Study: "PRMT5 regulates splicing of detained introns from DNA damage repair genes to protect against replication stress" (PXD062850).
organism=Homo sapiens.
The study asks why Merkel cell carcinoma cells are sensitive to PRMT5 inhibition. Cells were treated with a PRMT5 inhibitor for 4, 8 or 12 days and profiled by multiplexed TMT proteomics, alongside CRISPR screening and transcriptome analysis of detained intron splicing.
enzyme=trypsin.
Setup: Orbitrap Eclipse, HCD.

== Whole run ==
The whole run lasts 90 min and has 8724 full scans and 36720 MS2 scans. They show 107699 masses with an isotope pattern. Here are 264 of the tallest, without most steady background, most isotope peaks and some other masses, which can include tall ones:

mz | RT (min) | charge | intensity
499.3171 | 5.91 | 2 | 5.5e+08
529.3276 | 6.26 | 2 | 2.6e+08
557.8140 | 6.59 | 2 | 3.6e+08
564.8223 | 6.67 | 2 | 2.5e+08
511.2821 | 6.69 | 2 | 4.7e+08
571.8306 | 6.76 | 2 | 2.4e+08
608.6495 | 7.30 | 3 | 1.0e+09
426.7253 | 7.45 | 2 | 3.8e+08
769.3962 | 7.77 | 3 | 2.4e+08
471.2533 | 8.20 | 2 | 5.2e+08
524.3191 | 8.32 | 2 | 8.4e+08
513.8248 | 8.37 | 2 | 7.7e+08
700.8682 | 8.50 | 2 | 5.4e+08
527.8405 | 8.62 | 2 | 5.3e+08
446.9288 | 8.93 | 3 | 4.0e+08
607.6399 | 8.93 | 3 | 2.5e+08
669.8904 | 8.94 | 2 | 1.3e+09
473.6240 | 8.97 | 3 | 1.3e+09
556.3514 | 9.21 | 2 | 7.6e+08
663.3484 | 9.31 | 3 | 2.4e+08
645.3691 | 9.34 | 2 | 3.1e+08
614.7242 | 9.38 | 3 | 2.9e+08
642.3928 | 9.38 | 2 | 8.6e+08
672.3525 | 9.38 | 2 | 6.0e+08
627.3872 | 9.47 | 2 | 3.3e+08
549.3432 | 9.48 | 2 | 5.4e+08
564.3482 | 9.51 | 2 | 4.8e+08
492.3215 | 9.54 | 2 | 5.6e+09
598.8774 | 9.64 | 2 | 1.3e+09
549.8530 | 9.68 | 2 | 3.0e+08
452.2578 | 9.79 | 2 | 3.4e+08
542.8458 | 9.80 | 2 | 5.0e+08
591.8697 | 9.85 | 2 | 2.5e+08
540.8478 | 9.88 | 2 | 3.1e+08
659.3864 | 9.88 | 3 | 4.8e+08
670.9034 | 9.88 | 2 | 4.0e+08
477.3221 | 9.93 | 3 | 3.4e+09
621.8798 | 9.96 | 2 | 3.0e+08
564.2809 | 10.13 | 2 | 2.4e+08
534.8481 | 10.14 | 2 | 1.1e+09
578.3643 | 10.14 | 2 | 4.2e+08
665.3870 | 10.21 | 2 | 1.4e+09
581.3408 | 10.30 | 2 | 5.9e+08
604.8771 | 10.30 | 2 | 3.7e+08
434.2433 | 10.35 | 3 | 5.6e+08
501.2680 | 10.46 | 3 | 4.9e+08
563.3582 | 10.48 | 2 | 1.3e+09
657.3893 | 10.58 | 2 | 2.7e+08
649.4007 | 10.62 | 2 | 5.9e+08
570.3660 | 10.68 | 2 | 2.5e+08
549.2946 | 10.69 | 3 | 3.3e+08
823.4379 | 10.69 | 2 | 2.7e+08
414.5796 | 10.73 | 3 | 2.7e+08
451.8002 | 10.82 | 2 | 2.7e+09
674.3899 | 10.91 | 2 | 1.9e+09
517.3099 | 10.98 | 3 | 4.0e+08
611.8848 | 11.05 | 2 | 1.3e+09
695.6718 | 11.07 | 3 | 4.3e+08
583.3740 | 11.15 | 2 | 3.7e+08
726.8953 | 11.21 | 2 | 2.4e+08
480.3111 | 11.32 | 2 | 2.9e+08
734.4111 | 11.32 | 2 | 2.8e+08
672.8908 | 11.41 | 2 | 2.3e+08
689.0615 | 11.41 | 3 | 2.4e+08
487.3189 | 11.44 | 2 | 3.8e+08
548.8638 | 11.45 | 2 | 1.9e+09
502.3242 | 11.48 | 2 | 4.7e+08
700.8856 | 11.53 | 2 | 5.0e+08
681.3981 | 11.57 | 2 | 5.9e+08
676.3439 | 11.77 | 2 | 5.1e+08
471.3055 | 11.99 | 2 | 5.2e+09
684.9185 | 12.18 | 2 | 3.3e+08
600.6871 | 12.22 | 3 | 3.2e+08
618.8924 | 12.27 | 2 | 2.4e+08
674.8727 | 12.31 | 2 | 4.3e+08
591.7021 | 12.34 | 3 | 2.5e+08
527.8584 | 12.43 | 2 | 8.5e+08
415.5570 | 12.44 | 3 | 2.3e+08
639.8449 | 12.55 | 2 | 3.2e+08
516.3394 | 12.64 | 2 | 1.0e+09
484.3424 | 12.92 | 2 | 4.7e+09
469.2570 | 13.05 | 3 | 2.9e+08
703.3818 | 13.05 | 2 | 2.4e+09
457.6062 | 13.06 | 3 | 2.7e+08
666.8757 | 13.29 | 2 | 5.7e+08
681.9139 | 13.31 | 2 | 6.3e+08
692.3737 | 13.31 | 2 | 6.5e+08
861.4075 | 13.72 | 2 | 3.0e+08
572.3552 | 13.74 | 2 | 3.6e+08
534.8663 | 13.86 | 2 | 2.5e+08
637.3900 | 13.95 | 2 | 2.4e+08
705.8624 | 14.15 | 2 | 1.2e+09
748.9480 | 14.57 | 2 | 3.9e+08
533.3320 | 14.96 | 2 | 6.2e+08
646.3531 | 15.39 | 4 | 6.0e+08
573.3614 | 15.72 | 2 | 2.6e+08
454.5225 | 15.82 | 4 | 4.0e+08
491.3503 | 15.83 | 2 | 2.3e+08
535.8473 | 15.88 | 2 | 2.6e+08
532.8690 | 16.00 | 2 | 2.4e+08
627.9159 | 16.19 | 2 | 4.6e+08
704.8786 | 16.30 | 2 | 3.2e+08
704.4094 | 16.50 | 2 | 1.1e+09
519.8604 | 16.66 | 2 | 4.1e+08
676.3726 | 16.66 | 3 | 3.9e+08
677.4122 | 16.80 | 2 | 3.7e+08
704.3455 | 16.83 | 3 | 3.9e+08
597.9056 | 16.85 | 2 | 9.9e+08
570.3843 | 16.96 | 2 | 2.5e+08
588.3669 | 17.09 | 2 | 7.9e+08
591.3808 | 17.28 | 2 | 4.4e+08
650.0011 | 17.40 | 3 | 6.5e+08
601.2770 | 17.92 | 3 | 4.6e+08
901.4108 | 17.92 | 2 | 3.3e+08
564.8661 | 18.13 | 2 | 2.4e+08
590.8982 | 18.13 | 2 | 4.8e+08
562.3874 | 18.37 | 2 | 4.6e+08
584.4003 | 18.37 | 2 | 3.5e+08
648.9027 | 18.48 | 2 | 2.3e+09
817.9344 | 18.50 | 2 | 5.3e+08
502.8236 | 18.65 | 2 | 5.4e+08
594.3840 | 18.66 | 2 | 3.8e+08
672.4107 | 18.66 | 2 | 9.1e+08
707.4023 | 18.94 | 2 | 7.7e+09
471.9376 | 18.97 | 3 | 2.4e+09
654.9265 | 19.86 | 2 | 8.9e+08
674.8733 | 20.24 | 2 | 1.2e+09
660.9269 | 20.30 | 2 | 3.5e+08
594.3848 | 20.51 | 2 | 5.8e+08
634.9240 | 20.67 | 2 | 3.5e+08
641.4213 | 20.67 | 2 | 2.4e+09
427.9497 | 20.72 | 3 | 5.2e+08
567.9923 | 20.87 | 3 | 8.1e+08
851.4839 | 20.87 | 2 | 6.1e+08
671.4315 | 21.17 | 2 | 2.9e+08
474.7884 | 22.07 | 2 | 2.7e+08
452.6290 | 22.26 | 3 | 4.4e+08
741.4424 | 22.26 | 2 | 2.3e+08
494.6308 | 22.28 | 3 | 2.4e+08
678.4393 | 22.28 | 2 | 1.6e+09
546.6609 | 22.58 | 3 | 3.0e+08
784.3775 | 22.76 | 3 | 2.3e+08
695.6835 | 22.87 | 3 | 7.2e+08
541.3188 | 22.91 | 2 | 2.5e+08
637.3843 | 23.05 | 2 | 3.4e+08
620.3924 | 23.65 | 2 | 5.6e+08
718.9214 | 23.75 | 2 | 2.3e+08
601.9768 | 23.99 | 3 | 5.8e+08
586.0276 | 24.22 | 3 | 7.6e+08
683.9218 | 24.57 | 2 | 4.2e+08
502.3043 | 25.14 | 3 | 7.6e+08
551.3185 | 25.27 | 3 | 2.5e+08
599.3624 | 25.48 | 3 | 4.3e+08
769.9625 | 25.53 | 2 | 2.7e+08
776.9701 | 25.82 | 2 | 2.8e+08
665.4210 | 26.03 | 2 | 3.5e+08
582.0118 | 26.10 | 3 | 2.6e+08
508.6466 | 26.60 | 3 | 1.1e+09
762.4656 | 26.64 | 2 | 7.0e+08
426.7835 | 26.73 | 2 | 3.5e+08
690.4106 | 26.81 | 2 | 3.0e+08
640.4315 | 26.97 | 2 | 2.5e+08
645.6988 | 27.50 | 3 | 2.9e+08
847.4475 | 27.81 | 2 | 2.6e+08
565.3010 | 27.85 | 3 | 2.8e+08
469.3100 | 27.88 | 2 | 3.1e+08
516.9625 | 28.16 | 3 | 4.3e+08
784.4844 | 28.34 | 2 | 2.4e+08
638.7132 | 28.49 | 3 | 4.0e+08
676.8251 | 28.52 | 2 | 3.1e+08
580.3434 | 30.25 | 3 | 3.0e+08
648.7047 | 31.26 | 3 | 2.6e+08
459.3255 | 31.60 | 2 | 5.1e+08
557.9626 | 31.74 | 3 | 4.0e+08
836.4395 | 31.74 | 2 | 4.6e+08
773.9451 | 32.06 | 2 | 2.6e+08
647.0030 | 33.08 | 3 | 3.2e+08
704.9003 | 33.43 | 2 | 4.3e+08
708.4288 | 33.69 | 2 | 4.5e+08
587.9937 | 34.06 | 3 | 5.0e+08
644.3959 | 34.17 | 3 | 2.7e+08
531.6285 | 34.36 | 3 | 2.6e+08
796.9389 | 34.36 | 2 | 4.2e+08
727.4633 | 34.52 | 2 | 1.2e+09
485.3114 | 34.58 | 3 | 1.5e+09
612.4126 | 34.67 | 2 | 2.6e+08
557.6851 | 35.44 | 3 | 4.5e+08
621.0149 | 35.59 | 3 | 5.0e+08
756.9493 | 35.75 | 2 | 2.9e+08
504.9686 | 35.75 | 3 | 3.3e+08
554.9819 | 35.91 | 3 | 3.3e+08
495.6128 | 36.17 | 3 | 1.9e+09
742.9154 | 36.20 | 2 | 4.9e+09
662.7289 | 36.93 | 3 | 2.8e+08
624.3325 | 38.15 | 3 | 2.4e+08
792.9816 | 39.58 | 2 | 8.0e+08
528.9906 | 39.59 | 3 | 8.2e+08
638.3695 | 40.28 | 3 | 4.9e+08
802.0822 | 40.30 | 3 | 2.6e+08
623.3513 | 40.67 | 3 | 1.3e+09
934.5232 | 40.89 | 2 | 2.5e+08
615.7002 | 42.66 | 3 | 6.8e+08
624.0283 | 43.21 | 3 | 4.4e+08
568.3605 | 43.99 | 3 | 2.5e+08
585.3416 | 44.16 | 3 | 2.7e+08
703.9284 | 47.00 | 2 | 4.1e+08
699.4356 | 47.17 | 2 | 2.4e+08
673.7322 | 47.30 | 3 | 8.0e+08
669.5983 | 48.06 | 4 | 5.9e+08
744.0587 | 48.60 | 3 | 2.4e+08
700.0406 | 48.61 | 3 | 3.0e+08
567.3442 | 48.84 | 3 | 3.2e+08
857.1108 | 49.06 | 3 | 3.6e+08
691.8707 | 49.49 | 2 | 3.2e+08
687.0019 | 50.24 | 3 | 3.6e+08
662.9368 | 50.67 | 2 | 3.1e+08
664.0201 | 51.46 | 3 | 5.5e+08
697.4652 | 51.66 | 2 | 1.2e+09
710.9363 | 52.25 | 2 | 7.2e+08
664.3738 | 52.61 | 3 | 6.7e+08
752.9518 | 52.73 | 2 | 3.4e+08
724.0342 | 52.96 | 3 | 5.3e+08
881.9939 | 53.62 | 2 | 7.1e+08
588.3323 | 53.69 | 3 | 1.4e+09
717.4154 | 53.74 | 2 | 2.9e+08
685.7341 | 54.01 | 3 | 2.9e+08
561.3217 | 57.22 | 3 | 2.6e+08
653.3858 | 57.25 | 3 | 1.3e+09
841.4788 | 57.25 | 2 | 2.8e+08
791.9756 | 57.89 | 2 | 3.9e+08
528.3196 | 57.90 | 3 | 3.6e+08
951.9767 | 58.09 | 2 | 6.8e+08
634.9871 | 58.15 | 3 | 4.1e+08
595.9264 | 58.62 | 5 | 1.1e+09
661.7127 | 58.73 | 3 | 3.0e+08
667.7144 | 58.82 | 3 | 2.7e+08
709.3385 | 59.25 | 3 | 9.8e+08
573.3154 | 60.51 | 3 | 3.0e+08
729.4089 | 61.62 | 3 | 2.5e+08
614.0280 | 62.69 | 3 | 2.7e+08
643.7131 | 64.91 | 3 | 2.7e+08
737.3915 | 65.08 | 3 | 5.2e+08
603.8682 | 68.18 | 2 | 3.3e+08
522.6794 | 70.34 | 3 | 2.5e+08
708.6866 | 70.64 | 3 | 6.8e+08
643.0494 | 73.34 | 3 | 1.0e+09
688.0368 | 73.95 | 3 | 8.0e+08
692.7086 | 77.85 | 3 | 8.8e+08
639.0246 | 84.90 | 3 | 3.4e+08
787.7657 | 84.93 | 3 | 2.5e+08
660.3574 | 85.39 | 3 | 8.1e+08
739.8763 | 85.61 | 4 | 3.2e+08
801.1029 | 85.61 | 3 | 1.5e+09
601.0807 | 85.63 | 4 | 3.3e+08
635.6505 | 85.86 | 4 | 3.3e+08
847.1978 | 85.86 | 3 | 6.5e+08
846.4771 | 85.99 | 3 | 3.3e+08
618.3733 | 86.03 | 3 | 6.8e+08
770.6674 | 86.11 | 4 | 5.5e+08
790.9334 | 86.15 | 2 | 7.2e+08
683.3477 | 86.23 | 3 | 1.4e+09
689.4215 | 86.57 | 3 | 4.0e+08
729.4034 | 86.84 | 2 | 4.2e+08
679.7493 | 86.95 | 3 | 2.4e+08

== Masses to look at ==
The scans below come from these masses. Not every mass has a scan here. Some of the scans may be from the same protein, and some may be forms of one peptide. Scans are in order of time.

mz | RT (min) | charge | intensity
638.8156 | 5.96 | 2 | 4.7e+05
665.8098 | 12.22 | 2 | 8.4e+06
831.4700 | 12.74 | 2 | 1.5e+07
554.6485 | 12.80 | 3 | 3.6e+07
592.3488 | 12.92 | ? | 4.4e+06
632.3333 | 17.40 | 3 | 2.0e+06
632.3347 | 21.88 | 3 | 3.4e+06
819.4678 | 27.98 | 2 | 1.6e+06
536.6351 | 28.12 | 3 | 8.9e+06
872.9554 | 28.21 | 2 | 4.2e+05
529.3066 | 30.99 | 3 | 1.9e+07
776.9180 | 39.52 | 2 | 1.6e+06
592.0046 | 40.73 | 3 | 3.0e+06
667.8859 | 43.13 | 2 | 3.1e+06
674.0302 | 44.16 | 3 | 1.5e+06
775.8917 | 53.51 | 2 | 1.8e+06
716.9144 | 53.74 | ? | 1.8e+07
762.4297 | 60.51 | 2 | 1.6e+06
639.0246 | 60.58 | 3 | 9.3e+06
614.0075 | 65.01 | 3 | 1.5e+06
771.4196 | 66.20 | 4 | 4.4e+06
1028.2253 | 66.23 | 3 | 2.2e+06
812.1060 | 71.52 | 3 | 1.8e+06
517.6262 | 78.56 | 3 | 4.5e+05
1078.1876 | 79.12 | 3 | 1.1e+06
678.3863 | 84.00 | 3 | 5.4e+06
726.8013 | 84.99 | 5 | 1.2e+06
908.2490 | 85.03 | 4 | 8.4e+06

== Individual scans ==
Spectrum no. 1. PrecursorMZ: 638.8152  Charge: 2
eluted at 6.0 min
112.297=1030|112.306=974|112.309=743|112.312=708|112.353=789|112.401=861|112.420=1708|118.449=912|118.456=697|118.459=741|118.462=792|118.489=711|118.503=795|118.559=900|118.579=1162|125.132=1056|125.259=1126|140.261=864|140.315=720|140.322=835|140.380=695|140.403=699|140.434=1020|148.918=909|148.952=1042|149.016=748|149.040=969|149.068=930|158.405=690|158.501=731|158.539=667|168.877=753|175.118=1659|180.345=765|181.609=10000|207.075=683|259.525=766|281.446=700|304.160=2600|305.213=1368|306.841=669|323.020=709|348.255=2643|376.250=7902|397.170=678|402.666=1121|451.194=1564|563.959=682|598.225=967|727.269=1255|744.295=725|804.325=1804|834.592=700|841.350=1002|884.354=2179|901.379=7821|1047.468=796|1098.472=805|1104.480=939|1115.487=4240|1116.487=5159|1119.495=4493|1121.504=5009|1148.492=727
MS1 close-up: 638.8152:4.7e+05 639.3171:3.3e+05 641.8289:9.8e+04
Assigned peaks: 175.12 -> y1 +R; 304.16 -> y2 +E; 804.33 -> y7; 402.67 -> y7(2+); 901.38 -> y8 +P; 451.19 -> y8(2+); 376.25 -> b1 +[TMTpro]-A; 884.35 -> y8-17; 348.26 -> a1; 598.23 -> internal PPGGC[Carbamidomethyl]E; 305.21 -> cleaved tag
Shortlist: {"[TMTpro]-APPGGC[Carbamidomethyl]EER": "90%"}
Source protein: Exosome complex component MTR3 (EXOSC6, Q5RKV6)

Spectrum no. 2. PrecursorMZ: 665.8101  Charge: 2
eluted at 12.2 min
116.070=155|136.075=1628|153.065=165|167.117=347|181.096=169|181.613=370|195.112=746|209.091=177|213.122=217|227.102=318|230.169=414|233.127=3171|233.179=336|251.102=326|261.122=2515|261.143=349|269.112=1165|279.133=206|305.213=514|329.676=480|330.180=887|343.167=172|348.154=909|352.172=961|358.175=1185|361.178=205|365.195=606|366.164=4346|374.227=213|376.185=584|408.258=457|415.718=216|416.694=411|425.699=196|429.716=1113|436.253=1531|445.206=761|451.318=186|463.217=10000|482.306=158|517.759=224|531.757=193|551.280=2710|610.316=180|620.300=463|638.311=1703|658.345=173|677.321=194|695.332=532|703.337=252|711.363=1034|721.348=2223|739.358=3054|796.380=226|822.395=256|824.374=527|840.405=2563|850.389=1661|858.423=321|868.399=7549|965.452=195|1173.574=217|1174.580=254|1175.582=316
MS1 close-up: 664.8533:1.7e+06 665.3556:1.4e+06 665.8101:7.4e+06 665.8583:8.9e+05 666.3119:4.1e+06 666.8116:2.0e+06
Assigned peaks: 269.11 -> y2 +YS; 366.16 -> y3 +P; 463.22 -> y4 +P; 436.25 -> b1 +[TMTpro]-M; 551.28 -> b2 +D; 638.31 -> b3 +S; 739.36 -> b4 +T; 868.40 -> b5 +E; 965.45 -> b6 +P; 251.10 -> y2-18; 348.15 -> y3-18; 445.21 -> y4-18; 620.30 -> b3-18; 721.35 -> b4-18; 850.39 -> b5-18; 408.26 -> a1; 610.32 -> a3; 711.36 -> a4; 840.41 -> a5; 167.12 -> internal PP-28; 195.11 -> internal PP; 209.09 -> internal EP-18; 227.10 -> internal EP; 233.13 -> internal PY-28; 261.12 -> internal PY; 358.18 -> internal PPY; 136.08 -> imm Y; 305.21 -> cleaved tag
Shortlist: {"[TMTpro]-MDSTEPPYS": "99%"}
Source protein: Elongation factor 1-alpha 1 (EEF1A1, P68104) (or a close relative)

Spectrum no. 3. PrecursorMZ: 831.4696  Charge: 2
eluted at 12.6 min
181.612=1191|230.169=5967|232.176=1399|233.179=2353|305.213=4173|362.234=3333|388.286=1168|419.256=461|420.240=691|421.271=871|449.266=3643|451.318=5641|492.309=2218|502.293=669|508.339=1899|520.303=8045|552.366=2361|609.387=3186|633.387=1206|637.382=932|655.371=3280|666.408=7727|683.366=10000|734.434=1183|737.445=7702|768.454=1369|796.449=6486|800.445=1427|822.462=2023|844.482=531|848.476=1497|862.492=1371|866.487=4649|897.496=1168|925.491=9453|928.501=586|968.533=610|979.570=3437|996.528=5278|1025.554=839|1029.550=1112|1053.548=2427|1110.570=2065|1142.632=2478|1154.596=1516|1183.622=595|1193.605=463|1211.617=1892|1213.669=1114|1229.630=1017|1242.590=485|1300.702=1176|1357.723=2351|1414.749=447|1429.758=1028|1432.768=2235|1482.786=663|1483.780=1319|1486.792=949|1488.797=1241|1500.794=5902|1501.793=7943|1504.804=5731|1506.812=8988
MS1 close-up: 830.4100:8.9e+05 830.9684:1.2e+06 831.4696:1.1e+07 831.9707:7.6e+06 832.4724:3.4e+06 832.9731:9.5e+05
Assigned peaks: 451.32 -> y1 +K[TMTpro]; 552.37 -> y2 +T; 609.39 -> y3 +G; 666.41 -> y4 +G; 737.45 -> y5 +A; 866.49 -> y6 +E; 979.57 -> y7 +L; 1142.63 -> y8 +Y; 1213.67 -> y9 +A; 1300.70 -> y10 +S; 362.23 -> b1 +[TMTpro]-G; 449.27 -> b2 +S; 520.30 -> b3 +A; 683.37 -> b4 +Y; 796.45 -> b5 +L; 925.49 -> b6 +E; 996.53 -> b7 +A; 1053.55 -> b8 +G; 1110.57 -> b9 +G; 1211.62 -> b10 +T; 848.48 -> y6-18; 502.29 -> b3-18; 1193.61 -> b10-18; 421.27 -> a2; 492.31 -> a3; 655.37 -> a4; 768.45 -> a5; 897.50 -> a6; 968.53 -> a7; 1025.55 -> a8; 1183.62 -> a10; 822.46 -> precursor-18(2+); 305.21 -> cleaved tag
Shortlist: {"[TMTpro]-GSAYLEAGGTK[TMTpro]": "99%"}
Source protein: Exosome complex component MTR3 (EXOSC6, Q5RKV6)

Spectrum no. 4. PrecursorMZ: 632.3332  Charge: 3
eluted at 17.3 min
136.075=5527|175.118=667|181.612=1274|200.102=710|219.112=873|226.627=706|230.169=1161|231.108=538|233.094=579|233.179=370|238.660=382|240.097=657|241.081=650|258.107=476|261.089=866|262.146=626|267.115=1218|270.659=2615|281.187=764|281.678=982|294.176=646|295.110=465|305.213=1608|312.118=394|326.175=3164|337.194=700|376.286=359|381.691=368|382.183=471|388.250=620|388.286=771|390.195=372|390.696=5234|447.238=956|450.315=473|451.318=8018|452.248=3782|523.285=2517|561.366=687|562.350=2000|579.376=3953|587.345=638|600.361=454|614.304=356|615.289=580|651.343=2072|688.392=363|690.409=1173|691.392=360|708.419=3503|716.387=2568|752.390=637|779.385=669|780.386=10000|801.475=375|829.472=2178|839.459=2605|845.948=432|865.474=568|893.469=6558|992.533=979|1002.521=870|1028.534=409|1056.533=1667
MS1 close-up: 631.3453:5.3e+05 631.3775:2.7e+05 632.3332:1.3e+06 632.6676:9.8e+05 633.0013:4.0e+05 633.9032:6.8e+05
Assigned peaks: 451.32 -> y1 +K[TMTpro]; 579.38 -> y2 +Q; 708.42 -> y3 +E; 839.46 -> y4 +M; 1002.52 -> y5 +Y; 452.25 -> b1 +[TMTpro]-M[Oxidation]; 523.29 -> b2 +A; 651.34 -> b3 +Q; 780.39 -> b4 +E; 893.47 -> b5 +L; 1056.53 -> b6 +Y; 561.37 -> y2-18; 562.35 -> y2-17; 281.68 -> y2-17(2+); 690.41 -> y3-18; 691.39 -> y3-17; 587.35 -> b3-64; 716.39 -> b4-64; 829.47 -> b5-64; 992.53 -> b6-64; 752.39 -> a4; 865.47 -> a5; 1028.53 -> a6; 200.10 -> internal AQ; 233.09 -> internal ME-28; 240.10 -> internal QE-18; 258.11 -> internal QE; 261.09 -> internal ME; 267.12 -> internal YM-28; 295.11 -> internal YM; 136.08 -> imm Y; 305.21 -> cleaved tag
Shortlist: {"[TMTpro]-M[Oxidation]AQELYMEQK[TMTpro]": "99%"}
Source protein: Eukaryotic translation initiation factor 3 subunit B (EIF3B, P55884)

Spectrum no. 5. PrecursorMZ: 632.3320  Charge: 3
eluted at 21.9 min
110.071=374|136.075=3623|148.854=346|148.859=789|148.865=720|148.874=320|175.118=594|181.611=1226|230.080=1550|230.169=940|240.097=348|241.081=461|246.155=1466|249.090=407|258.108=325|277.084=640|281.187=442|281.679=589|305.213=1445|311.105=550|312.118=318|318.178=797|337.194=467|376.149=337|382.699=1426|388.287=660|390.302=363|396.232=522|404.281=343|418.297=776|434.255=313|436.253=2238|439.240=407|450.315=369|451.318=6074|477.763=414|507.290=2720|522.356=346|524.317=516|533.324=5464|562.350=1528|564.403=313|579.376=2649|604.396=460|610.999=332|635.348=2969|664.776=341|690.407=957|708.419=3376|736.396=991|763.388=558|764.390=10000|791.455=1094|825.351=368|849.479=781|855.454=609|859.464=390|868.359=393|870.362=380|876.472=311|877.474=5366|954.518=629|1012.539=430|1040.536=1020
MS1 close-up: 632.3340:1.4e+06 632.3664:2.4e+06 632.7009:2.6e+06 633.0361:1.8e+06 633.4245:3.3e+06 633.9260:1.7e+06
Same precursor as scan 4, but 5 min later. A modification may sit on another residue here, which would move the fragments between the two sites. Recurring here: scan 4's y1, y2 and y3.
Assigned peaks: 451.32 -> y1 +K[TMTpro]; 579.38 -> y2 +Q; 708.42 -> y3 +E; 855.45 -> y4 +M[Oxidation]; 436.25 -> b1 +[TMTpro]-M; 507.29 -> b2 +A; 635.35 -> b3 +Q; 764.39 -> b4 +E; 877.47 -> b5 +L; 1040.54 -> b6 +Y; 562.35 -> y2-17; 281.68 -> y2-17(2+); 690.41 -> y3-18; 791.46 -> y4-64; 954.52 -> y5-64; 859.46 -> b5-18; 736.40 -> a4; 849.48 -> a5; 1012.54 -> a6; 611.00 -> precursor-64(3+); 240.10 -> internal QE-18; 249.09 -> internal M[Oxidation]E-28; 258.11 -> internal QE; 277.08 -> internal M[Oxidation]E; 311.11 -> internal YM[Oxidation]; 136.08 -> imm Y; 305.21 -> cleaved tag
Shortlist: {"[TMTpro]-MAQELYM[Oxidation]EQK[TMTpro]": "99%"}
Source protein: Eukaryotic translation initiation factor 3 subunit B (EIF3B, P55884)

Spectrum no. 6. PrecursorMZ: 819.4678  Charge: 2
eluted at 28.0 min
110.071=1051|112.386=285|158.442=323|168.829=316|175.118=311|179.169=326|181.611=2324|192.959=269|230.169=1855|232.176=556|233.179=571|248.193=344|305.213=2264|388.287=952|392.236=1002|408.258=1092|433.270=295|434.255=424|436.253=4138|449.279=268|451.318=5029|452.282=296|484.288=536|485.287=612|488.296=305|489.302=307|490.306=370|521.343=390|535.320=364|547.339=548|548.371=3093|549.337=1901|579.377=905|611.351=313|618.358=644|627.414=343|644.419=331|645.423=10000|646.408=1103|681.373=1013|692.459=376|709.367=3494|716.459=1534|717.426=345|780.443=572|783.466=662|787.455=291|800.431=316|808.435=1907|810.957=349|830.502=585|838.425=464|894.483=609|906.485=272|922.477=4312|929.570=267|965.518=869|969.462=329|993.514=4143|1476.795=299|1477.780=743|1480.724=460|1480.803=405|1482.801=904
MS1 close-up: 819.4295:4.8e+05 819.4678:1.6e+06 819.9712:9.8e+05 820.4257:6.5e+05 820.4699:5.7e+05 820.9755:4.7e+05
Assigned peaks: 451.32 -> y1 +K[TMTpro]; 548.37 -> y2 +P; 645.42 -> y3 +P; 716.46 -> y4 +A; 830.50 -> y5 +N; 929.57 -> y6 +V; 436.25 -> b1 +[TMTpro]-M; 549.34 -> b2 +L; 709.37 -> b3 +C[Carbamidomethyl]; 808.44 -> b4 +V; 922.48 -> b5 +N; 993.51 -> b6 +A; 627.41 -> y3-18; 408.26 -> a1; 521.34 -> a2; 681.37 -> a3; 780.44 -> a4; 894.48 -> a5; 965.52 -> a6; 810.96 -> precursor-17(2+); 305.21 -> cleaved tag
Shortlist: {"[TMTpro]-MLC[Carbamidomethyl]VNAPPK[TMTpro]": "99%"}
Source protein: Protein FAM98A (FAM98A, Q8NCA5)

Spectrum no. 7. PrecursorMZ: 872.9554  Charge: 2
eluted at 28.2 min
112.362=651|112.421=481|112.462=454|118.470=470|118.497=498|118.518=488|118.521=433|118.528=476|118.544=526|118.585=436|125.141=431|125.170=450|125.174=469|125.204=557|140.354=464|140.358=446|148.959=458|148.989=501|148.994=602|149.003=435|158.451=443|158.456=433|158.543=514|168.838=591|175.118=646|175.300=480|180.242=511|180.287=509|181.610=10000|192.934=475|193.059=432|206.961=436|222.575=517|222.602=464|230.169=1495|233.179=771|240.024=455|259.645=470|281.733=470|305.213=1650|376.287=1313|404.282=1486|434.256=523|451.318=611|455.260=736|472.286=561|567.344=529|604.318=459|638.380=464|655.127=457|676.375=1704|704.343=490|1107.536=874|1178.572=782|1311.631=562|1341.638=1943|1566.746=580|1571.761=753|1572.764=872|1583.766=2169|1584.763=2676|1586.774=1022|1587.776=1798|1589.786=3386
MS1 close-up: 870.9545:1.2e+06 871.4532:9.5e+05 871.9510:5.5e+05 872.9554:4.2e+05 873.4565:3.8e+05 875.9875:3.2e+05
Assigned peaks: 175.12 -> y1 +R; 472.29 -> y4 +PLS; 676.38 -> y6 +GF; 1107.54 -> y11; 1178.57 -> y12 +A; 1341.64 -> y13 +Y; 404.28 -> b1 +[TMTpro]-V; 567.34 -> b2 +Y; 638.38 -> b3 +A; 455.26 -> y4-17; 376.29 -> a1; 305.21 -> cleaved tag
Shortlist: {"[TMTpro]-VYASGGTEGFPLSR": "90%"}
Source protein: AP-4 complex accessory subunit RUSC1 (RUSC1, Q9BVN2)

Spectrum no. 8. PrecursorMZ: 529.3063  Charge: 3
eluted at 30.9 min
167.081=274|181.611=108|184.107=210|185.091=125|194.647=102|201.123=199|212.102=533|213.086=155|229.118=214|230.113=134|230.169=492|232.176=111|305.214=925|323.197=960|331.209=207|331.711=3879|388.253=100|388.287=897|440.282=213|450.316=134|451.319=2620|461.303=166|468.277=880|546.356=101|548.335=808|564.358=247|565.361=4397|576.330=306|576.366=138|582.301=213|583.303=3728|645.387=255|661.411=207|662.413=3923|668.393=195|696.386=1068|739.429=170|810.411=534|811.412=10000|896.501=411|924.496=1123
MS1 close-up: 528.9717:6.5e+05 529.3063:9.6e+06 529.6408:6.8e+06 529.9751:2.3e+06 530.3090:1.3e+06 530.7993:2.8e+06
Assigned peaks: 451.32 -> y1 +K[TMTpro]; 565.36 -> y2 +N; 662.41 -> y3 +P; 331.71 -> y3(2+); 388.25 -> y4(2+) +L; 468.28 -> b1 +[TMTpro]-Y; 583.30 -> b2 +D; 696.39 -> b3 +I; 811.41 -> b4 +D; 924.50 -> b5 +L; 548.34 -> y2-17; 645.39 -> y3-17; 323.20 -> y3-17(2+); 440.28 -> a1; 668.39 -> a3; 896.50 -> a5; 184.11 -> internal PN-28; 201.12 -> internal DI-28; 212.10 -> internal PN; 229.12 -> internal DI; 305.21 -> cleaved tag
Shortlist: {"[TMTpro]-YDIDLPNK[TMTpro]": "99%"}
Source protein: Copper transport protein ATOX1 (ATOX1, O00244)

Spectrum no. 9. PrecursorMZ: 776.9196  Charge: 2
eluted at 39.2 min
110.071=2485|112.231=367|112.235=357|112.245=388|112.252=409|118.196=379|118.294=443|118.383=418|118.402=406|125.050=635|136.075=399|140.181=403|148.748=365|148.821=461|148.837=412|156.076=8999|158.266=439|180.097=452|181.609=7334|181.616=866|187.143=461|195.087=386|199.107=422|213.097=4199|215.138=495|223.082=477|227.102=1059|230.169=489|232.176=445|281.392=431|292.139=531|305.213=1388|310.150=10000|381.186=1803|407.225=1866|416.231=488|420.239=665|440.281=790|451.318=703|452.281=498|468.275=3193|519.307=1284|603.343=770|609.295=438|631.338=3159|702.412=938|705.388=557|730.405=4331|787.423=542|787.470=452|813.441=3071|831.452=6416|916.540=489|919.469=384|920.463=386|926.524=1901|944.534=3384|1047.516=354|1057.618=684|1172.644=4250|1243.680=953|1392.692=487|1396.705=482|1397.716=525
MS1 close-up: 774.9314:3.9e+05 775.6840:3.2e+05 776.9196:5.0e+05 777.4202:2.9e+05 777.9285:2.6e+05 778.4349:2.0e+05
Assigned peaks: 156.08 -> y1 +H; 213.10 -> y2 +G; 310.15 -> y3 +P; 381.19 -> y4 +A; 609.30 -> y6 +ID; 468.28 -> b1 +[TMTpro]-Y; 631.34 -> b2 +Y; 730.41 -> b3 +V; 831.45 -> b4 +T; 944.53 -> b5 +I; 1057.62 -> b6 +I; 1172.64 -> b7 +D; 1243.68 -> b8 +A; 195.09 -> y2-18; 292.14 -> y3-18; 813.44 -> b4-18; 926.52 -> b5-18; 440.28 -> a1; 603.34 -> a2; 702.41 -> a3; 916.54 -> a5; 187.14 -> internal TI-28; 215.14 -> internal TI; 110.07 -> imm H; 136.08 -> imm Y; 305.21 -> cleaved tag
Shortlist: {"[TMTpro]-YYVTIIDAPGH": "99%"}
Source protein: Elongation factor 1-alpha 1 (EEF1A1, P68104) (or a close relative)

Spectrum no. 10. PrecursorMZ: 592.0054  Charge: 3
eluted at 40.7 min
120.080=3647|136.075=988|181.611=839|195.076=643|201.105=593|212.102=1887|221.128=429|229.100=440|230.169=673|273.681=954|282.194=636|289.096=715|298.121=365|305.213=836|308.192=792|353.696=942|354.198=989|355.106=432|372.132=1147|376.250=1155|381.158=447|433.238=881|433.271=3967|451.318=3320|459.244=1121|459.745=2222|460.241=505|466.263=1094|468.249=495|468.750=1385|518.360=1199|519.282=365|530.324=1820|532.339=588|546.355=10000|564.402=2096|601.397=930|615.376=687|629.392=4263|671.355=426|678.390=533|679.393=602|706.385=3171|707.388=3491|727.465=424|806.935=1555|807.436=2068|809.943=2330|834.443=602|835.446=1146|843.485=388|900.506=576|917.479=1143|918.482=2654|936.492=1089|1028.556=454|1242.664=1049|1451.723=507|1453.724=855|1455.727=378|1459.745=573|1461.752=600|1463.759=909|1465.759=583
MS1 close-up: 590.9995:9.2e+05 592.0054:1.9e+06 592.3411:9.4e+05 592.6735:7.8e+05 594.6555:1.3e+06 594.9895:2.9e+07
Assigned peaks: 451.32 -> y1 +K[TMTpro]; 466.26 -> y5(2+); 1242.66 -> y8 +PVD; 433.27 -> b1 +[TMTpro]-Q; 532.34 -> b2 +V; 629.39 -> b3 +P; 843.49 -> b5 +VD; 601.40 -> a3; 305.21 -> cleaved tag
Shortlist: {"[TMTpro]-QVPVDVVEMK[TMTpro] plus a sodium ion in place of a proton (+21.982 Da), site not determined": "90%"}
Source protein: Eukaryotic translation initiation factor 3 subunit B (EIF3B, P55884)

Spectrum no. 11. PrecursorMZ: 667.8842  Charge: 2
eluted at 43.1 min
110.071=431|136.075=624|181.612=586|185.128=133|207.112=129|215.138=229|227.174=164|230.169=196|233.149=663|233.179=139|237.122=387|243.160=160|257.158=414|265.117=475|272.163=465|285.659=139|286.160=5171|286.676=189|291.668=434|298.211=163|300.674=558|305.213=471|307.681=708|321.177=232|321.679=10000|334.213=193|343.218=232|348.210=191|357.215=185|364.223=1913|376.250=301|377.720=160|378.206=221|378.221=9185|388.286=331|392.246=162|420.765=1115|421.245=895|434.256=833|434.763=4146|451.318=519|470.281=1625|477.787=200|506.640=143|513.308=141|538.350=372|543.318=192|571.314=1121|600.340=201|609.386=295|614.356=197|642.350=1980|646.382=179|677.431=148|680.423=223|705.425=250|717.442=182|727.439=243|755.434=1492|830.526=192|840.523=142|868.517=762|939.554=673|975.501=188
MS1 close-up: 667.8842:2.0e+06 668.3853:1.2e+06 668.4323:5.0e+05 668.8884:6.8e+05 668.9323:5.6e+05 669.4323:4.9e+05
Assigned peaks: 233.15 -> y2 +TL; 434.26 -> b1 +[TMTpro]-E; 571.31 -> b2 +H; 642.35 -> b3 +A; 755.43 -> b4 +L; 378.22 -> b4(2+); 868.52 -> b5 +L; 434.76 -> b5(2+); 939.55 -> b6 +A; 470.28 -> b6(2+); 215.14 -> y2-18; 543.32 -> a2; 614.36 -> a3; 727.44 -> a4; 840.52 -> a5; 185.13 -> internal AL; 227.17 -> internal LL; 237.12 -> internal YT-28; 265.12 -> internal YT; 298.21 -> internal ALL; 110.07 -> imm H; 136.08 -> imm Y; 305.21 -> cleaved tag
Shortlist: {"[TMTpro]-EHALLAYTL": "99%"}
Source protein: Elongation factor 1-alpha 1 (EEF1A1, P68104) (or a close relative)

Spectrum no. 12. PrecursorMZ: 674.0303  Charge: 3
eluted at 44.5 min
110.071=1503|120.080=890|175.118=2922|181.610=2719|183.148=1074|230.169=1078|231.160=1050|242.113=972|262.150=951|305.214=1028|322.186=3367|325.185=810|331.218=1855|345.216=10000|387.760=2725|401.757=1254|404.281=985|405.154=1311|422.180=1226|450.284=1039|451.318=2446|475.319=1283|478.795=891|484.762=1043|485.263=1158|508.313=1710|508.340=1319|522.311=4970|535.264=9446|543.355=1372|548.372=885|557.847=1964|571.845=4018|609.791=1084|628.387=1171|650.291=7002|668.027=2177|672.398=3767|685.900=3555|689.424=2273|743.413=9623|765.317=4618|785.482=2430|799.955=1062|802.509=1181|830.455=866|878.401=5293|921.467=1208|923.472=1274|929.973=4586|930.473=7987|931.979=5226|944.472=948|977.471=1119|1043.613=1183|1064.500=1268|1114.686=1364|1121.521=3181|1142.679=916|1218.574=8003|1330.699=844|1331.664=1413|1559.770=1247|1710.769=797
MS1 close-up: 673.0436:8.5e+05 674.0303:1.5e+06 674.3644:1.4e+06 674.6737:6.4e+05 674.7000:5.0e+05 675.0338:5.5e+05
Assigned peaks: 175.12 -> y1 +R; 262.15 -> y2 +S; 422.18 -> y3 +C[Carbamidomethyl]; 535.26 -> y4 +L; 650.29 -> y5 +D; 765.32 -> y6 +D; 878.40 -> y7 +L; 977.47 -> y8 +V; 1064.50 -> y9 +S; 1121.52 -> y10 +G; 1218.57 -> y11 +P; 609.79 -> y11(2+); 1331.66 -> y12 +I; 1559.77 -> y14 +VE; 231.16 -> b1(2+) +[TMTpro]-R; 689.42 -> b3 +VE; 345.22 -> b3(2+); 802.51 -> b4 +I; 401.76 -> b4(2+); 450.28 -> b5(2+) +P; 478.80 -> b6(2+) +G; 1043.61 -> b7 +S; 522.31 -> b7(2+); 1142.68 -> b8 +V; 571.85 -> b8(2+); 628.39 -> b9(2+) +L; 685.90 -> b10(2+) +D; 743.41 -> b11(2+) +D; 799.96 -> b12(2+) +L; 405.15 -> y3-17; 543.36 -> b2-17; 672.40 -> b3-17; 785.48 -> b4-17; 1114.69 -> a8; 668.03 -> precursor-18(3+); 242.11 -> internal PGS; 305.21 -> cleaved tag
Shortlist: {"[TMTpro]-RVEIPGSVLDDLC[Carbamidomethyl]SR": "99%"}
Source protein: m7GpppN-mRNA hydrolase (DCP2, Q8IU60)

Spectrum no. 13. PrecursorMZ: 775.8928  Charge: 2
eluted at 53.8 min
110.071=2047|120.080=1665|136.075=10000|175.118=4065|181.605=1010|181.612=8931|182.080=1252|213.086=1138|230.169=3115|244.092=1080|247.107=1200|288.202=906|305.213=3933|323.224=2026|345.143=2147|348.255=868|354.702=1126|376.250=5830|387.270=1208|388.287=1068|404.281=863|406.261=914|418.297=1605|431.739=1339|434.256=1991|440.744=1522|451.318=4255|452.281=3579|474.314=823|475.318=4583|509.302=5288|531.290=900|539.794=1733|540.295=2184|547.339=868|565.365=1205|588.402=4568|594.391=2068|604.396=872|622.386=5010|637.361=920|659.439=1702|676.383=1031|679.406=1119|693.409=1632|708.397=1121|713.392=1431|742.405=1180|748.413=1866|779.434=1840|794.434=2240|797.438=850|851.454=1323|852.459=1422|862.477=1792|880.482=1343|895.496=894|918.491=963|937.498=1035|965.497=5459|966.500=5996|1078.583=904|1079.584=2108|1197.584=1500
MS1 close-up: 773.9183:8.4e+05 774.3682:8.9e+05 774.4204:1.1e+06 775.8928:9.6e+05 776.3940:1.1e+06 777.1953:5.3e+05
Assigned peaks: 182.08 -> y1 +Y; 345.14 -> y2 +Y; 452.28 -> b1 +[TMTpro]-F; 509.30 -> b2 +G; 622.39 -> b3 +I; 679.41 -> b4 +G; 794.43 -> b5 +D; 851.45 -> b6 +G; 965.50 -> b7 +N; 1078.58 -> b8 +L; 594.39 -> a3; 937.50 -> a7; 120.08 -> imm F; 136.08 -> imm Y; 305.21 -> cleaved tag; 852.46 -> b6 iso1; 966.50 -> b7 iso1
Shortlist: {"[TMTpro]-FGIGDGNLQYY": "99%"}
Source protein: Glycylpeptide N-tetradecanoyltransferase 1 (NMT1, P30419) (or a close relative)

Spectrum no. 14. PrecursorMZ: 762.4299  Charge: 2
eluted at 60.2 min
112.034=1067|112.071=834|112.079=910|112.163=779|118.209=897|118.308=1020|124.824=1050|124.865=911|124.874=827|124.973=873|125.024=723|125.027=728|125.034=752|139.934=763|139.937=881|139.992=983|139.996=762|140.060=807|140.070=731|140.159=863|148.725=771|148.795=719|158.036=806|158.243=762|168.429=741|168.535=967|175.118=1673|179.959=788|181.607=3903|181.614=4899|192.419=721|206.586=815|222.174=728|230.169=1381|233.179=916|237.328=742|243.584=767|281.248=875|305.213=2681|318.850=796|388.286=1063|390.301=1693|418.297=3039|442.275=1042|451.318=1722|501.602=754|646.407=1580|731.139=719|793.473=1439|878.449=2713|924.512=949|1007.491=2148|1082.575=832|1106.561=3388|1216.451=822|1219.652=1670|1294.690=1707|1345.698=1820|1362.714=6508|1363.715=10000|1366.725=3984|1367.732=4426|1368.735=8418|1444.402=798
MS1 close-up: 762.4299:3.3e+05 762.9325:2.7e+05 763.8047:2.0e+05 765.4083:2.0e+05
Assigned peaks: 175.12 -> y1 +R; 442.28 -> y4 +GPI; 878.45 -> y8; 1007.49 -> y9 +E; 1106.56 -> y10 +V; 418.30 -> b1 +[TMTpro]-L; 646.41 -> b3 +VE; 793.47 -> b4 +F; 924.51 -> b5 +M; 1082.58 -> b7 +AS; 390.30 -> a1; 305.21 -> cleaved tag
Shortlist: {"[TMTpro]-LVEFMASGPIR": "99%"}
Source protein: Nucleoside diphosphate kinase 6 (NME6, O75414)

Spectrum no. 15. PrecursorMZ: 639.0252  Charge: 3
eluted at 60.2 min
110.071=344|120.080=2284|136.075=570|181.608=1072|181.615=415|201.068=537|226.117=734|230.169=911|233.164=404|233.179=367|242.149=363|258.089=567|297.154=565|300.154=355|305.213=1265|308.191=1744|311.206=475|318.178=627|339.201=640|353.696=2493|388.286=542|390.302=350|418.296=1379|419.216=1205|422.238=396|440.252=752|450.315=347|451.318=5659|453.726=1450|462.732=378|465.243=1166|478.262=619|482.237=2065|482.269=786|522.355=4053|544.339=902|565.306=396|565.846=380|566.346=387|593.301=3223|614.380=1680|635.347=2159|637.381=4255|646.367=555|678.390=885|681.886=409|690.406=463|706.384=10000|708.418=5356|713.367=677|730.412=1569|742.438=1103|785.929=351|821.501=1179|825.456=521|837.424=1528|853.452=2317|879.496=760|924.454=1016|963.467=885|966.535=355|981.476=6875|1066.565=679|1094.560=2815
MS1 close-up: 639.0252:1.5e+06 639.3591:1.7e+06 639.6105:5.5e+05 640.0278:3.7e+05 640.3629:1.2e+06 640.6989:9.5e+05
Assigned peaks: 451.32 -> y1 +K[TMTpro]; 522.36 -> y2 +A; 637.38 -> y3 +D; 708.42 -> y4 +A; 821.50 -> y5 +I; 418.30 -> b1 +[TMTpro]-I; 635.35 -> b3 +GC[Carbamidomethyl]; 706.38 -> b4 +A; 837.42 -> b5 +M; 924.45 -> b6 +S; 981.48 -> b7 +G; 1094.56 -> b8 +L; 690.41 -> y4-18; 963.47 -> b7-18; 390.30 -> a1; 678.39 -> a4; 1066.57 -> a8; 300.15 -> internal IAD; 305.21 -> cleaved tag
Shortlist: {"[TMTpro]-IGC[Carbamidomethyl]AMSGLIADAK[TMTpro]": "99%"}
Source protein: Proteasome subunit alpha type-5 (PSMA5, P28066)

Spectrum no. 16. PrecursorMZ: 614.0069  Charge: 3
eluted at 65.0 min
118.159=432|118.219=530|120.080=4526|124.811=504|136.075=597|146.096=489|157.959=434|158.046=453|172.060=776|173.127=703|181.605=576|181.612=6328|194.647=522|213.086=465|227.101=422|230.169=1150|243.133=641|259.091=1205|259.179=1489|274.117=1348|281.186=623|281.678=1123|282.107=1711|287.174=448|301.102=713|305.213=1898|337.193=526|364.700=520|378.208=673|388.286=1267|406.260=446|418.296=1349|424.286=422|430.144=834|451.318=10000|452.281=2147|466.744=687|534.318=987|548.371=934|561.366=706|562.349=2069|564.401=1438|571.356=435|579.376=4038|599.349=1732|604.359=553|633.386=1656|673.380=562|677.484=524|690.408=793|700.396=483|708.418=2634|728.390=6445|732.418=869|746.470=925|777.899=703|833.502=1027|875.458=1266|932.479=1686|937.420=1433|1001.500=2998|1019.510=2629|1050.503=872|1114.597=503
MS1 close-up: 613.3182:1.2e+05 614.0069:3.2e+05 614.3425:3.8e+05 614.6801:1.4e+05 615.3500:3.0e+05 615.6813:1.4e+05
Assigned peaks: 451.32 -> y1 +K[TMTpro]; 579.38 -> y2 +Q; 708.42 -> y3 +E; 452.28 -> b1 +[TMTpro]-F; 599.35 -> b2 +F; 728.39 -> b3 +E; 875.46 -> b4 +F; 932.48 -> b5 +G; 1019.51 -> b6 +S; 561.37 -> y2-18; 562.35 -> y2-17; 281.68 -> y2-17(2+); 690.41 -> y3-18; 1001.50 -> b6-18; 424.29 -> a1; 571.36 -> a2; 700.40 -> a3; 243.13 -> internal LE; 120.08 -> imm F; 305.21 -> cleaved tag
Shortlist: {"[TMTpro]-FFEFGSLEQK[TMTpro]": "99%"}
Source protein: Pumilio homolog 1 (PUM1, Q14671)

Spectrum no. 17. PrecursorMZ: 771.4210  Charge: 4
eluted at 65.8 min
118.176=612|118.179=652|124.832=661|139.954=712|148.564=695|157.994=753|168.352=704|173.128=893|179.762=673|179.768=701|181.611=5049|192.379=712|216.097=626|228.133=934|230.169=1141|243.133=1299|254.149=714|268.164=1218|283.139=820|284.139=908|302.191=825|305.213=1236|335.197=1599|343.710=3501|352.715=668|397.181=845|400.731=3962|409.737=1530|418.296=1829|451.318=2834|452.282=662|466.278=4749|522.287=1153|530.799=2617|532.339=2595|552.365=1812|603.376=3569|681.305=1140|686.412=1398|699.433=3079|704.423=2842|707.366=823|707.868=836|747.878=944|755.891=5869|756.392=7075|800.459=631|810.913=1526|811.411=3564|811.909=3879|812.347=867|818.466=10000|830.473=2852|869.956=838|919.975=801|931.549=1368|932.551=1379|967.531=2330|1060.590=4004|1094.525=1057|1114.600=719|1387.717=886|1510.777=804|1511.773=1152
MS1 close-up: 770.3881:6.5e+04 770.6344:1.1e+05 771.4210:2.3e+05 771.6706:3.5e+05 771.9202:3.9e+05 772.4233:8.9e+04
Assigned peaks: 451.32 -> y1 +K[TMTpro]; 552.37 -> y2 +T; 699.43 -> y3 +F; 830.47 -> y4 +M; 967.53 -> y5 +H; 1114.60 -> y6 +F; 707.37 -> y9(2+) +GQN; 1510.78 -> y10 +P; 755.89 -> y10(2+); 919.98 -> y13(2+) +TVQ; 418.30 -> b1 +[TMTpro]-L; 532.34 -> b2 +N; 603.38 -> b3 +A; 704.42 -> b4 +T; 818.47 -> b5 +N; 931.55 -> b6 +I; 1060.59 -> b7 +E; 810.91 -> y11-18(2+); 811.41 -> y11-17(2+); 686.41 -> b4-18; 800.46 -> b5-18; 216.10 -> internal TN; 228.13 -> internal NI; 243.13 -> internal IE; 283.14 -> internal QPG; 397.18 -> internal PGQN; 681.31 -> internal PGQNFH; 305.21 -> cleaved tag; 707.87 -> y9(2+) iso1; 756.39 -> y10(2+) iso1; 811.91 -> y11-17(2+) iso1; 932.55 -> b6 iso1; 1511.77 -> y10 iso1
Shortlist: {"[TMTpro]-LNATNIELATVQPGQNFHMFTK[TMTpro]": "99%"}
Source protein: Proteasome subunit alpha type-5 (PSMA5, P28066)

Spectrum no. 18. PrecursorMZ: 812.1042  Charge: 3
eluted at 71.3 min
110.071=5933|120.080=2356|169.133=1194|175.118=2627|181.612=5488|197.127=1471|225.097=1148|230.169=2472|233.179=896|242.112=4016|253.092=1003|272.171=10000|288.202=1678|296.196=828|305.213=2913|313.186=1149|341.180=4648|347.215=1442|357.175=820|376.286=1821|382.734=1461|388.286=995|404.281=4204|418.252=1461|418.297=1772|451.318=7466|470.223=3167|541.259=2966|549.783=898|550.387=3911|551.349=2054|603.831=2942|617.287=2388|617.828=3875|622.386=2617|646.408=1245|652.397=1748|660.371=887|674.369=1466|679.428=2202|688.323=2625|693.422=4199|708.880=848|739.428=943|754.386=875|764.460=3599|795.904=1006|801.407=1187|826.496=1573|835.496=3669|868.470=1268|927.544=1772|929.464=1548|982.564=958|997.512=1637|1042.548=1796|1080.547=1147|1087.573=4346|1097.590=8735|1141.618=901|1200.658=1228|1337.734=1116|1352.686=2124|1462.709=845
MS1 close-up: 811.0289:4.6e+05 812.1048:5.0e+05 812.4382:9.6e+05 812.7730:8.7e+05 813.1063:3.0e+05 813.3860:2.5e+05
Assigned peaks: 451.32 -> y1 +K[TMTpro]; 550.39 -> y2 +V; 679.43 -> y3 +E; 826.50 -> y4 +F; 927.54 -> y5 +T; 1087.57 -> y6 +C[Carbamidomethyl]; 1200.66 -> y7 +I; 404.28 -> b1 +[TMTpro]-V; 551.35 -> b2 +F; 622.39 -> b3 +A; 693.42 -> b4 +A; 764.46 -> b5 +A; 835.50 -> b6 +A; 982.56 -> b7 +F; 1097.59 -> b8 +D; 617.83 -> b9(2+) +H; 674.37 -> b10(2+) +I; 754.39 -> b11(2+) +C[Carbamidomethyl]; 795.90 -> b12-18(2+); 376.29 -> a1; 225.10 -> internal DH-28; 253.09 -> internal DH; 110.07 -> imm H; 120.08 -> imm F; 305.21 -> cleaved tag
Shortlist: {"[TMTpro]-VFAAAAFDHIC[Carbamidomethyl]TFEVK[TMTpro]": "99%"}
Source protein: EPM2A-interacting protein 1 (EPM2AIP1, Q7L775)

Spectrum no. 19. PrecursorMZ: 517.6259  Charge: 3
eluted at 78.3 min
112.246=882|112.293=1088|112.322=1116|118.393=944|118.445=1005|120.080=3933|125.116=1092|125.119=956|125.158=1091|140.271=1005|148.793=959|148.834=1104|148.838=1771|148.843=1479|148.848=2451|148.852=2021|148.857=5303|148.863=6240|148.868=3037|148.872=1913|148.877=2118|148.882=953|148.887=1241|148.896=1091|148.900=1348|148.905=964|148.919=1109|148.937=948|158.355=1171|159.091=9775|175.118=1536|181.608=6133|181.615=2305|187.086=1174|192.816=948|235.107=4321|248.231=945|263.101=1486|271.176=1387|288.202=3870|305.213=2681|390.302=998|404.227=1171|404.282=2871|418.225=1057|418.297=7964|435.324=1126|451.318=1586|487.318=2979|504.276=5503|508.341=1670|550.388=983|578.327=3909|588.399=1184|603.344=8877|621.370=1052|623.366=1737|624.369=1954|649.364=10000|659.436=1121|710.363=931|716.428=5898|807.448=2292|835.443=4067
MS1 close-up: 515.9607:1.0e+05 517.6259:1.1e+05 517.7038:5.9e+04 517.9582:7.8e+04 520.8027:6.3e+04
Assigned peaks: 175.12 -> y1 +R; 288.20 -> y2 +L; 504.28 -> y4 +SE; 603.34 -> y5 +V; 716.43 -> y6 +L; 418.30 -> b1 +[TMTpro]-L; 578.33 -> b2 +C[Carbamidomethyl]; 649.36 -> b3 +A; 835.44 -> b4 +W; 271.18 -> y2-17; 390.30 -> a1; 621.37 -> a3; 807.45 -> a4; 159.09 -> imm W; 305.21 -> cleaved tag
Shortlist: {"[TMTpro]-LC[Carbamidomethyl]AWLVSELR": "99%"}
Source protein: Protein FAM98A (FAM98A, Q8NCA5)

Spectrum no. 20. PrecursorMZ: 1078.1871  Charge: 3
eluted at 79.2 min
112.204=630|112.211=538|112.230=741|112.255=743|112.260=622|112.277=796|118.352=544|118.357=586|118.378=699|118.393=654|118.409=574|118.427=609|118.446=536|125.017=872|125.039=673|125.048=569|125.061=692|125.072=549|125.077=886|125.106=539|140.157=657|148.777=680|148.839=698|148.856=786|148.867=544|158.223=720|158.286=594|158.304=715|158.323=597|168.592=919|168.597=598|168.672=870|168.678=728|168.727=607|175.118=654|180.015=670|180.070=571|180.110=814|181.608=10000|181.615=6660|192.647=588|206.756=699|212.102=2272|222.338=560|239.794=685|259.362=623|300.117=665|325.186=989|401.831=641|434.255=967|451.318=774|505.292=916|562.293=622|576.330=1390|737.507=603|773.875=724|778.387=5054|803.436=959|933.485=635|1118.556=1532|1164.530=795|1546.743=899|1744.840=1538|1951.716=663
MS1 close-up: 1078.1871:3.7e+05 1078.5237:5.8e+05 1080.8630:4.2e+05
Assigned peaks: 175.12 -> y1 +R; 562.29 -> y5; 803.44 -> y7 +QL; 1118.56 -> y9 +WE; 434.26 -> b1 +[TMTpro]-E; 505.29 -> b2 +A; 576.33 -> b3 +A; 778.39 -> b5 +SD; 1164.53 -> b9
Shortlist: {"[TMTpro]-EAASDPSDSPNLPTPGSWWEQLTQASR at M+1": "90%"}
Source protein: AP-4 complex accessory subunit RUSC1 (RUSC1, Q9BVN2)

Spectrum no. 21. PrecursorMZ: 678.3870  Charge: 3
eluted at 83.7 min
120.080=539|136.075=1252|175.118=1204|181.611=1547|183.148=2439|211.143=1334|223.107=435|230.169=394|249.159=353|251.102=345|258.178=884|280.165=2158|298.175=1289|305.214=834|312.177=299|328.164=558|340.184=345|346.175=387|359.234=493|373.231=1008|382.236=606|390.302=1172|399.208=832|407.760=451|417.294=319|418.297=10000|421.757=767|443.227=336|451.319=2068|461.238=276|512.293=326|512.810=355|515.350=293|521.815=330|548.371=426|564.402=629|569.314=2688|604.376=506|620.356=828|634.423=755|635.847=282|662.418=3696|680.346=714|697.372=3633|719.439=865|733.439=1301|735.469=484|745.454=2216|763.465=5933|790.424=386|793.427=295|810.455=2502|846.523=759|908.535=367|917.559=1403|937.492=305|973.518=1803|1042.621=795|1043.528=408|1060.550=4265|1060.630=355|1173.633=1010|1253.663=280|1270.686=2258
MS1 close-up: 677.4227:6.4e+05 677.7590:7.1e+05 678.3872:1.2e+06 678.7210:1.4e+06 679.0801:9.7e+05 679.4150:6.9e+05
Assigned peaks: 175.12 -> y1 +R; 312.18 -> y2 +H; 399.21 -> y3 +S; 512.29 -> y4 +L; 569.31 -> y5 +G; 697.37 -> y6 +Q; 810.46 -> y7 +I; 973.52 -> y8 +Y; 1060.55 -> y9 +S; 1173.63 -> y10 +L; 1270.69 -> y11 +P; 635.85 -> y11(2+); 418.30 -> b1 +[TMTpro]-L; 515.35 -> b2 +P; 662.42 -> b3 +F; 763.47 -> b4 +T; 1060.63 -> b7 +PLS; 680.35 -> y6-17; 340.18 -> y6-18(2+); 793.43 -> y7-17; 1043.53 -> y9-17; 1253.66 -> y11-17; 745.45 -> b4-18; 1042.62 -> b7-18; 390.30 -> a1; 634.42 -> a3; 735.47 -> a4; 183.15 -> internal PL-28; 211.14 -> internal PL; 223.11 -> internal SY-28; 251.10 -> internal SY; 280.17 -> internal PLS-18; 298.18 -> internal PLS; 328.16 -> internal PFT-18; 346.18 -> internal PFT; 443.23 -> internal PFTP; 461.24 -> internal PLSY; 120.08 -> imm F; 136.08 -> imm Y; 305.21 -> cleaved tag
Shortlist: {"[TMTpro]-LPFTPLSYIQGLSHR": "99%"}
Source protein: Calcium load-activated calcium channel (TMCO1, Q9UM00)

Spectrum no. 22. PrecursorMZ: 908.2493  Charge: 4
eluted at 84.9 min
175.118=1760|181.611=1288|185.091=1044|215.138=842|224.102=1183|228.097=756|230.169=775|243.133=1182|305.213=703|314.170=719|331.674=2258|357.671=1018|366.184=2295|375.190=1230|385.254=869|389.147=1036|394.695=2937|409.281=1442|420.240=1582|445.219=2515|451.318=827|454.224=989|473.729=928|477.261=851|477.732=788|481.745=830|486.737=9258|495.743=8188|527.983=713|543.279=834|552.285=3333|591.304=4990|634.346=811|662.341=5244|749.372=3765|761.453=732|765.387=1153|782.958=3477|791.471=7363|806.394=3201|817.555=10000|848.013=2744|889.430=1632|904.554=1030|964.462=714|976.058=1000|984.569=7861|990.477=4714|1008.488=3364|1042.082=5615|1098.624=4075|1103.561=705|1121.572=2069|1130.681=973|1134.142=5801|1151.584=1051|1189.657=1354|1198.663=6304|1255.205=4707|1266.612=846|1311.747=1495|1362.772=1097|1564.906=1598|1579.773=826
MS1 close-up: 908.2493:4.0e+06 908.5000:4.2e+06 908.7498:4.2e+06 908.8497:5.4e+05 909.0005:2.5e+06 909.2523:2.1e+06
Assigned peaks: 175.12 -> y1 +R; 385.25 -> y3 +PL; 817.56 -> y4 +K[TMTpro]; 409.28 -> y4(2+); 1130.68 -> y7 +PTD; 791.47 -> y11(2+); 527.98 -> y11(3+); 848.01 -> y12(2+) +L; 904.55 -> y13(2+) +I; 984.57 -> y14(2+) +C[Carbamidomethyl]; 1042.08 -> y15(2+) +D; 1098.62 -> y16(2+) +L; 1134.14 -> y17(2+) +A; 1198.66 -> y18(2+) +E; 1255.21 -> y19(2+) +L; 1311.75 -> y20(2+) +L; 420.24 -> b1 +[TMTpro]-D; 477.26 -> b2 +G; 591.30 -> b3 +N; 662.34 -> b4 +A; 749.37 -> b5 +S; 806.39 -> b6 +G; 1008.49 -> b8 +TT; 1121.57 -> b9 +L; 1564.91 -> y11-17; 782.96 -> y11-17(2+); 976.06 -> y14-17(2+); 1189.66 -> y18-18(2+); 889.43 -> b7-18; 990.48 -> b8-18; 1103.56 -> b9-18; 634.35 -> a4; 215.14 -> internal TL; 243.13 -> internal LE; 314.17 -> internal LEA; 389.15 -> internal LDC[Carbamidomethyl]; 305.21 -> cleaved tag
Shortlist: {"[TMTpro]-DGNASGTTLLEALDC[Carbamidomethyl]ILPPTRPTDK[TMTpro]PLR": "99%"}
Source protein: Elongation factor 1-alpha 1 (EEF1A1, P68104) (or a close relative)

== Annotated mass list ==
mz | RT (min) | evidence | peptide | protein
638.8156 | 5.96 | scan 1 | [TMTpro]-APPGGC[Carbamidomethyl]EER | EXOSC6
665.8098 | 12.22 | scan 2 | [TMTpro]-MDSTEPPYS | EEF1A1 (or a close relative)
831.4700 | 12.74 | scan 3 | [TMTpro]-GSAYLEAGGTK[TMTpro] | EXOSC6
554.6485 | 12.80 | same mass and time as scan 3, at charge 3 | [TMTpro]-GSAYLEAGGTK[TMTpro] | EXOSC6
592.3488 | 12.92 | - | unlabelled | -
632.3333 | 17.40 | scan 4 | [TMTpro]-M[Oxidation]AQELYMEQK[TMTpro] | EIF3B
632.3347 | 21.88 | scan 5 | [TMTpro]-MAQELYM[Oxidation]EQK[TMTpro] | EIF3B
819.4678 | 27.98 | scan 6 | [TMTpro]-MLC[Carbamidomethyl]VNAPPK[TMTpro] | FAM98A
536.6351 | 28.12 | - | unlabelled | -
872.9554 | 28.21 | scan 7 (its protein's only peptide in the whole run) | [TMTpro]-VYASGGTEGFPLSR | RUSC1 (rests on one peptide)
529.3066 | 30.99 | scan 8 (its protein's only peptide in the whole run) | [TMTpro]-YDIDLPNK[TMTpro] | ATOX1 (rests on one peptide)
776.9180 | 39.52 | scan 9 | [TMTpro]-YYVTIIDAPGH | EEF1A1 (or a close relative)
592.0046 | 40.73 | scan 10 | [TMTpro]-QVPVDVVEMK[TMTpro] with a sodium ion in place of a proton (+21.982 Da); the site is not settled | EIF3B
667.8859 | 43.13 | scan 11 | [TMTpro]-EHALLAYTL | EEF1A1 (or a close relative)
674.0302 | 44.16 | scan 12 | [TMTpro]-RVEIPGSVLDDLC[Carbamidomethyl]SR | DCP2
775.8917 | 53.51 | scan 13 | [TMTpro]-FGIGDGNLQYY | NMT1 (or a close relative)
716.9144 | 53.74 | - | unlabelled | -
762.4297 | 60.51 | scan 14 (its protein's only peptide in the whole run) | [TMTpro]-LVEFMASGPIR | NME6 (rests on one peptide)
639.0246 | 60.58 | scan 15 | [TMTpro]-IGC[Carbamidomethyl]AMSGLIADAK[TMTpro] | PSMA5
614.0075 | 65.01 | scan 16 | [TMTpro]-FFEFGSLEQK[TMTpro] | PUM1
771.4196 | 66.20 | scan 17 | [TMTpro]-LNATNIELATVQPGQNFHMFTK[TMTpro] | PSMA5
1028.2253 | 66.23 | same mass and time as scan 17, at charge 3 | [TMTpro]-LNATNIELATVQPGQNFHMFTK[TMTpro] | PSMA5
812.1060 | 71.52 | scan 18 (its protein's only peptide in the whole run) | [TMTpro]-VFAAAAFDHIC[Carbamidomethyl]TFEVK[TMTpro] | EPM2AIP1 (rests on one peptide)
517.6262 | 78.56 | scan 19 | [TMTpro]-LC[Carbamidomethyl]AWLVSELR | FAM98A
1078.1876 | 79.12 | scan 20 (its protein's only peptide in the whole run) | [TMTpro]-EAASDPSDSPNLPTPGSWWEQLTQASR at M+1 | RUSC1 (rests on one peptide)
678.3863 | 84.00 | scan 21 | [TMTpro]-LPFTPLSYIQGLSHR | TMCO1
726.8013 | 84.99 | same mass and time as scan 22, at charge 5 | [TMTpro]-DGNASGTTLLEALDC[Carbamidomethyl]ILPPTRPTDK[TMTpro]PLR | EEF1A1 (or a close relative)
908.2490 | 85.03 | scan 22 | [TMTpro]-DGNASGTTLLEALDC[Carbamidomethyl]ILPPTRPTDK[TMTpro]PLR | EEF1A1 (or a close relative)

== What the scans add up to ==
- Scans 1 and 3: 2 peptides of Exosome complex component MTR3 (EXOSC6, Q5RKV6). These scans cover residues 51-61 and 112-120 of its 272 residues.
- Scans 2, 9, 11 and 22: 4 peptides of Elongation factor 1-alpha 1 (EEF1A1, P68104). These scans cover residues 85-95, 135-143, 155-163 and 220-247 of its 462 residues. Each could also come from a close relative.
- Scans 4, 5 and 10: 2 peptides of Eukaryotic translation initiation factor 3 subunit B (EIF3B, P55884). These scans cover residues 553-562 and 763-772 of its 814 residues.
- Scans 6 and 19: 2 peptides of Protein FAM98A (FAM98A, Q8NCA5). These scans cover residues 45-54 and 124-132 of its 518 residues.
- Scans 7 and 20: 2 peptides of AP-4 complex accessory subunit RUSC1 (RUSC1, Q9BVN2). These scans cover residues 712-752 of its 902 residues.
- Scans 15 and 17: 2 peptides of Proteasome subunit alpha type-5 (PSMA5, P28066). These scans cover residues 74-86 and 210-231 of its 241 residues.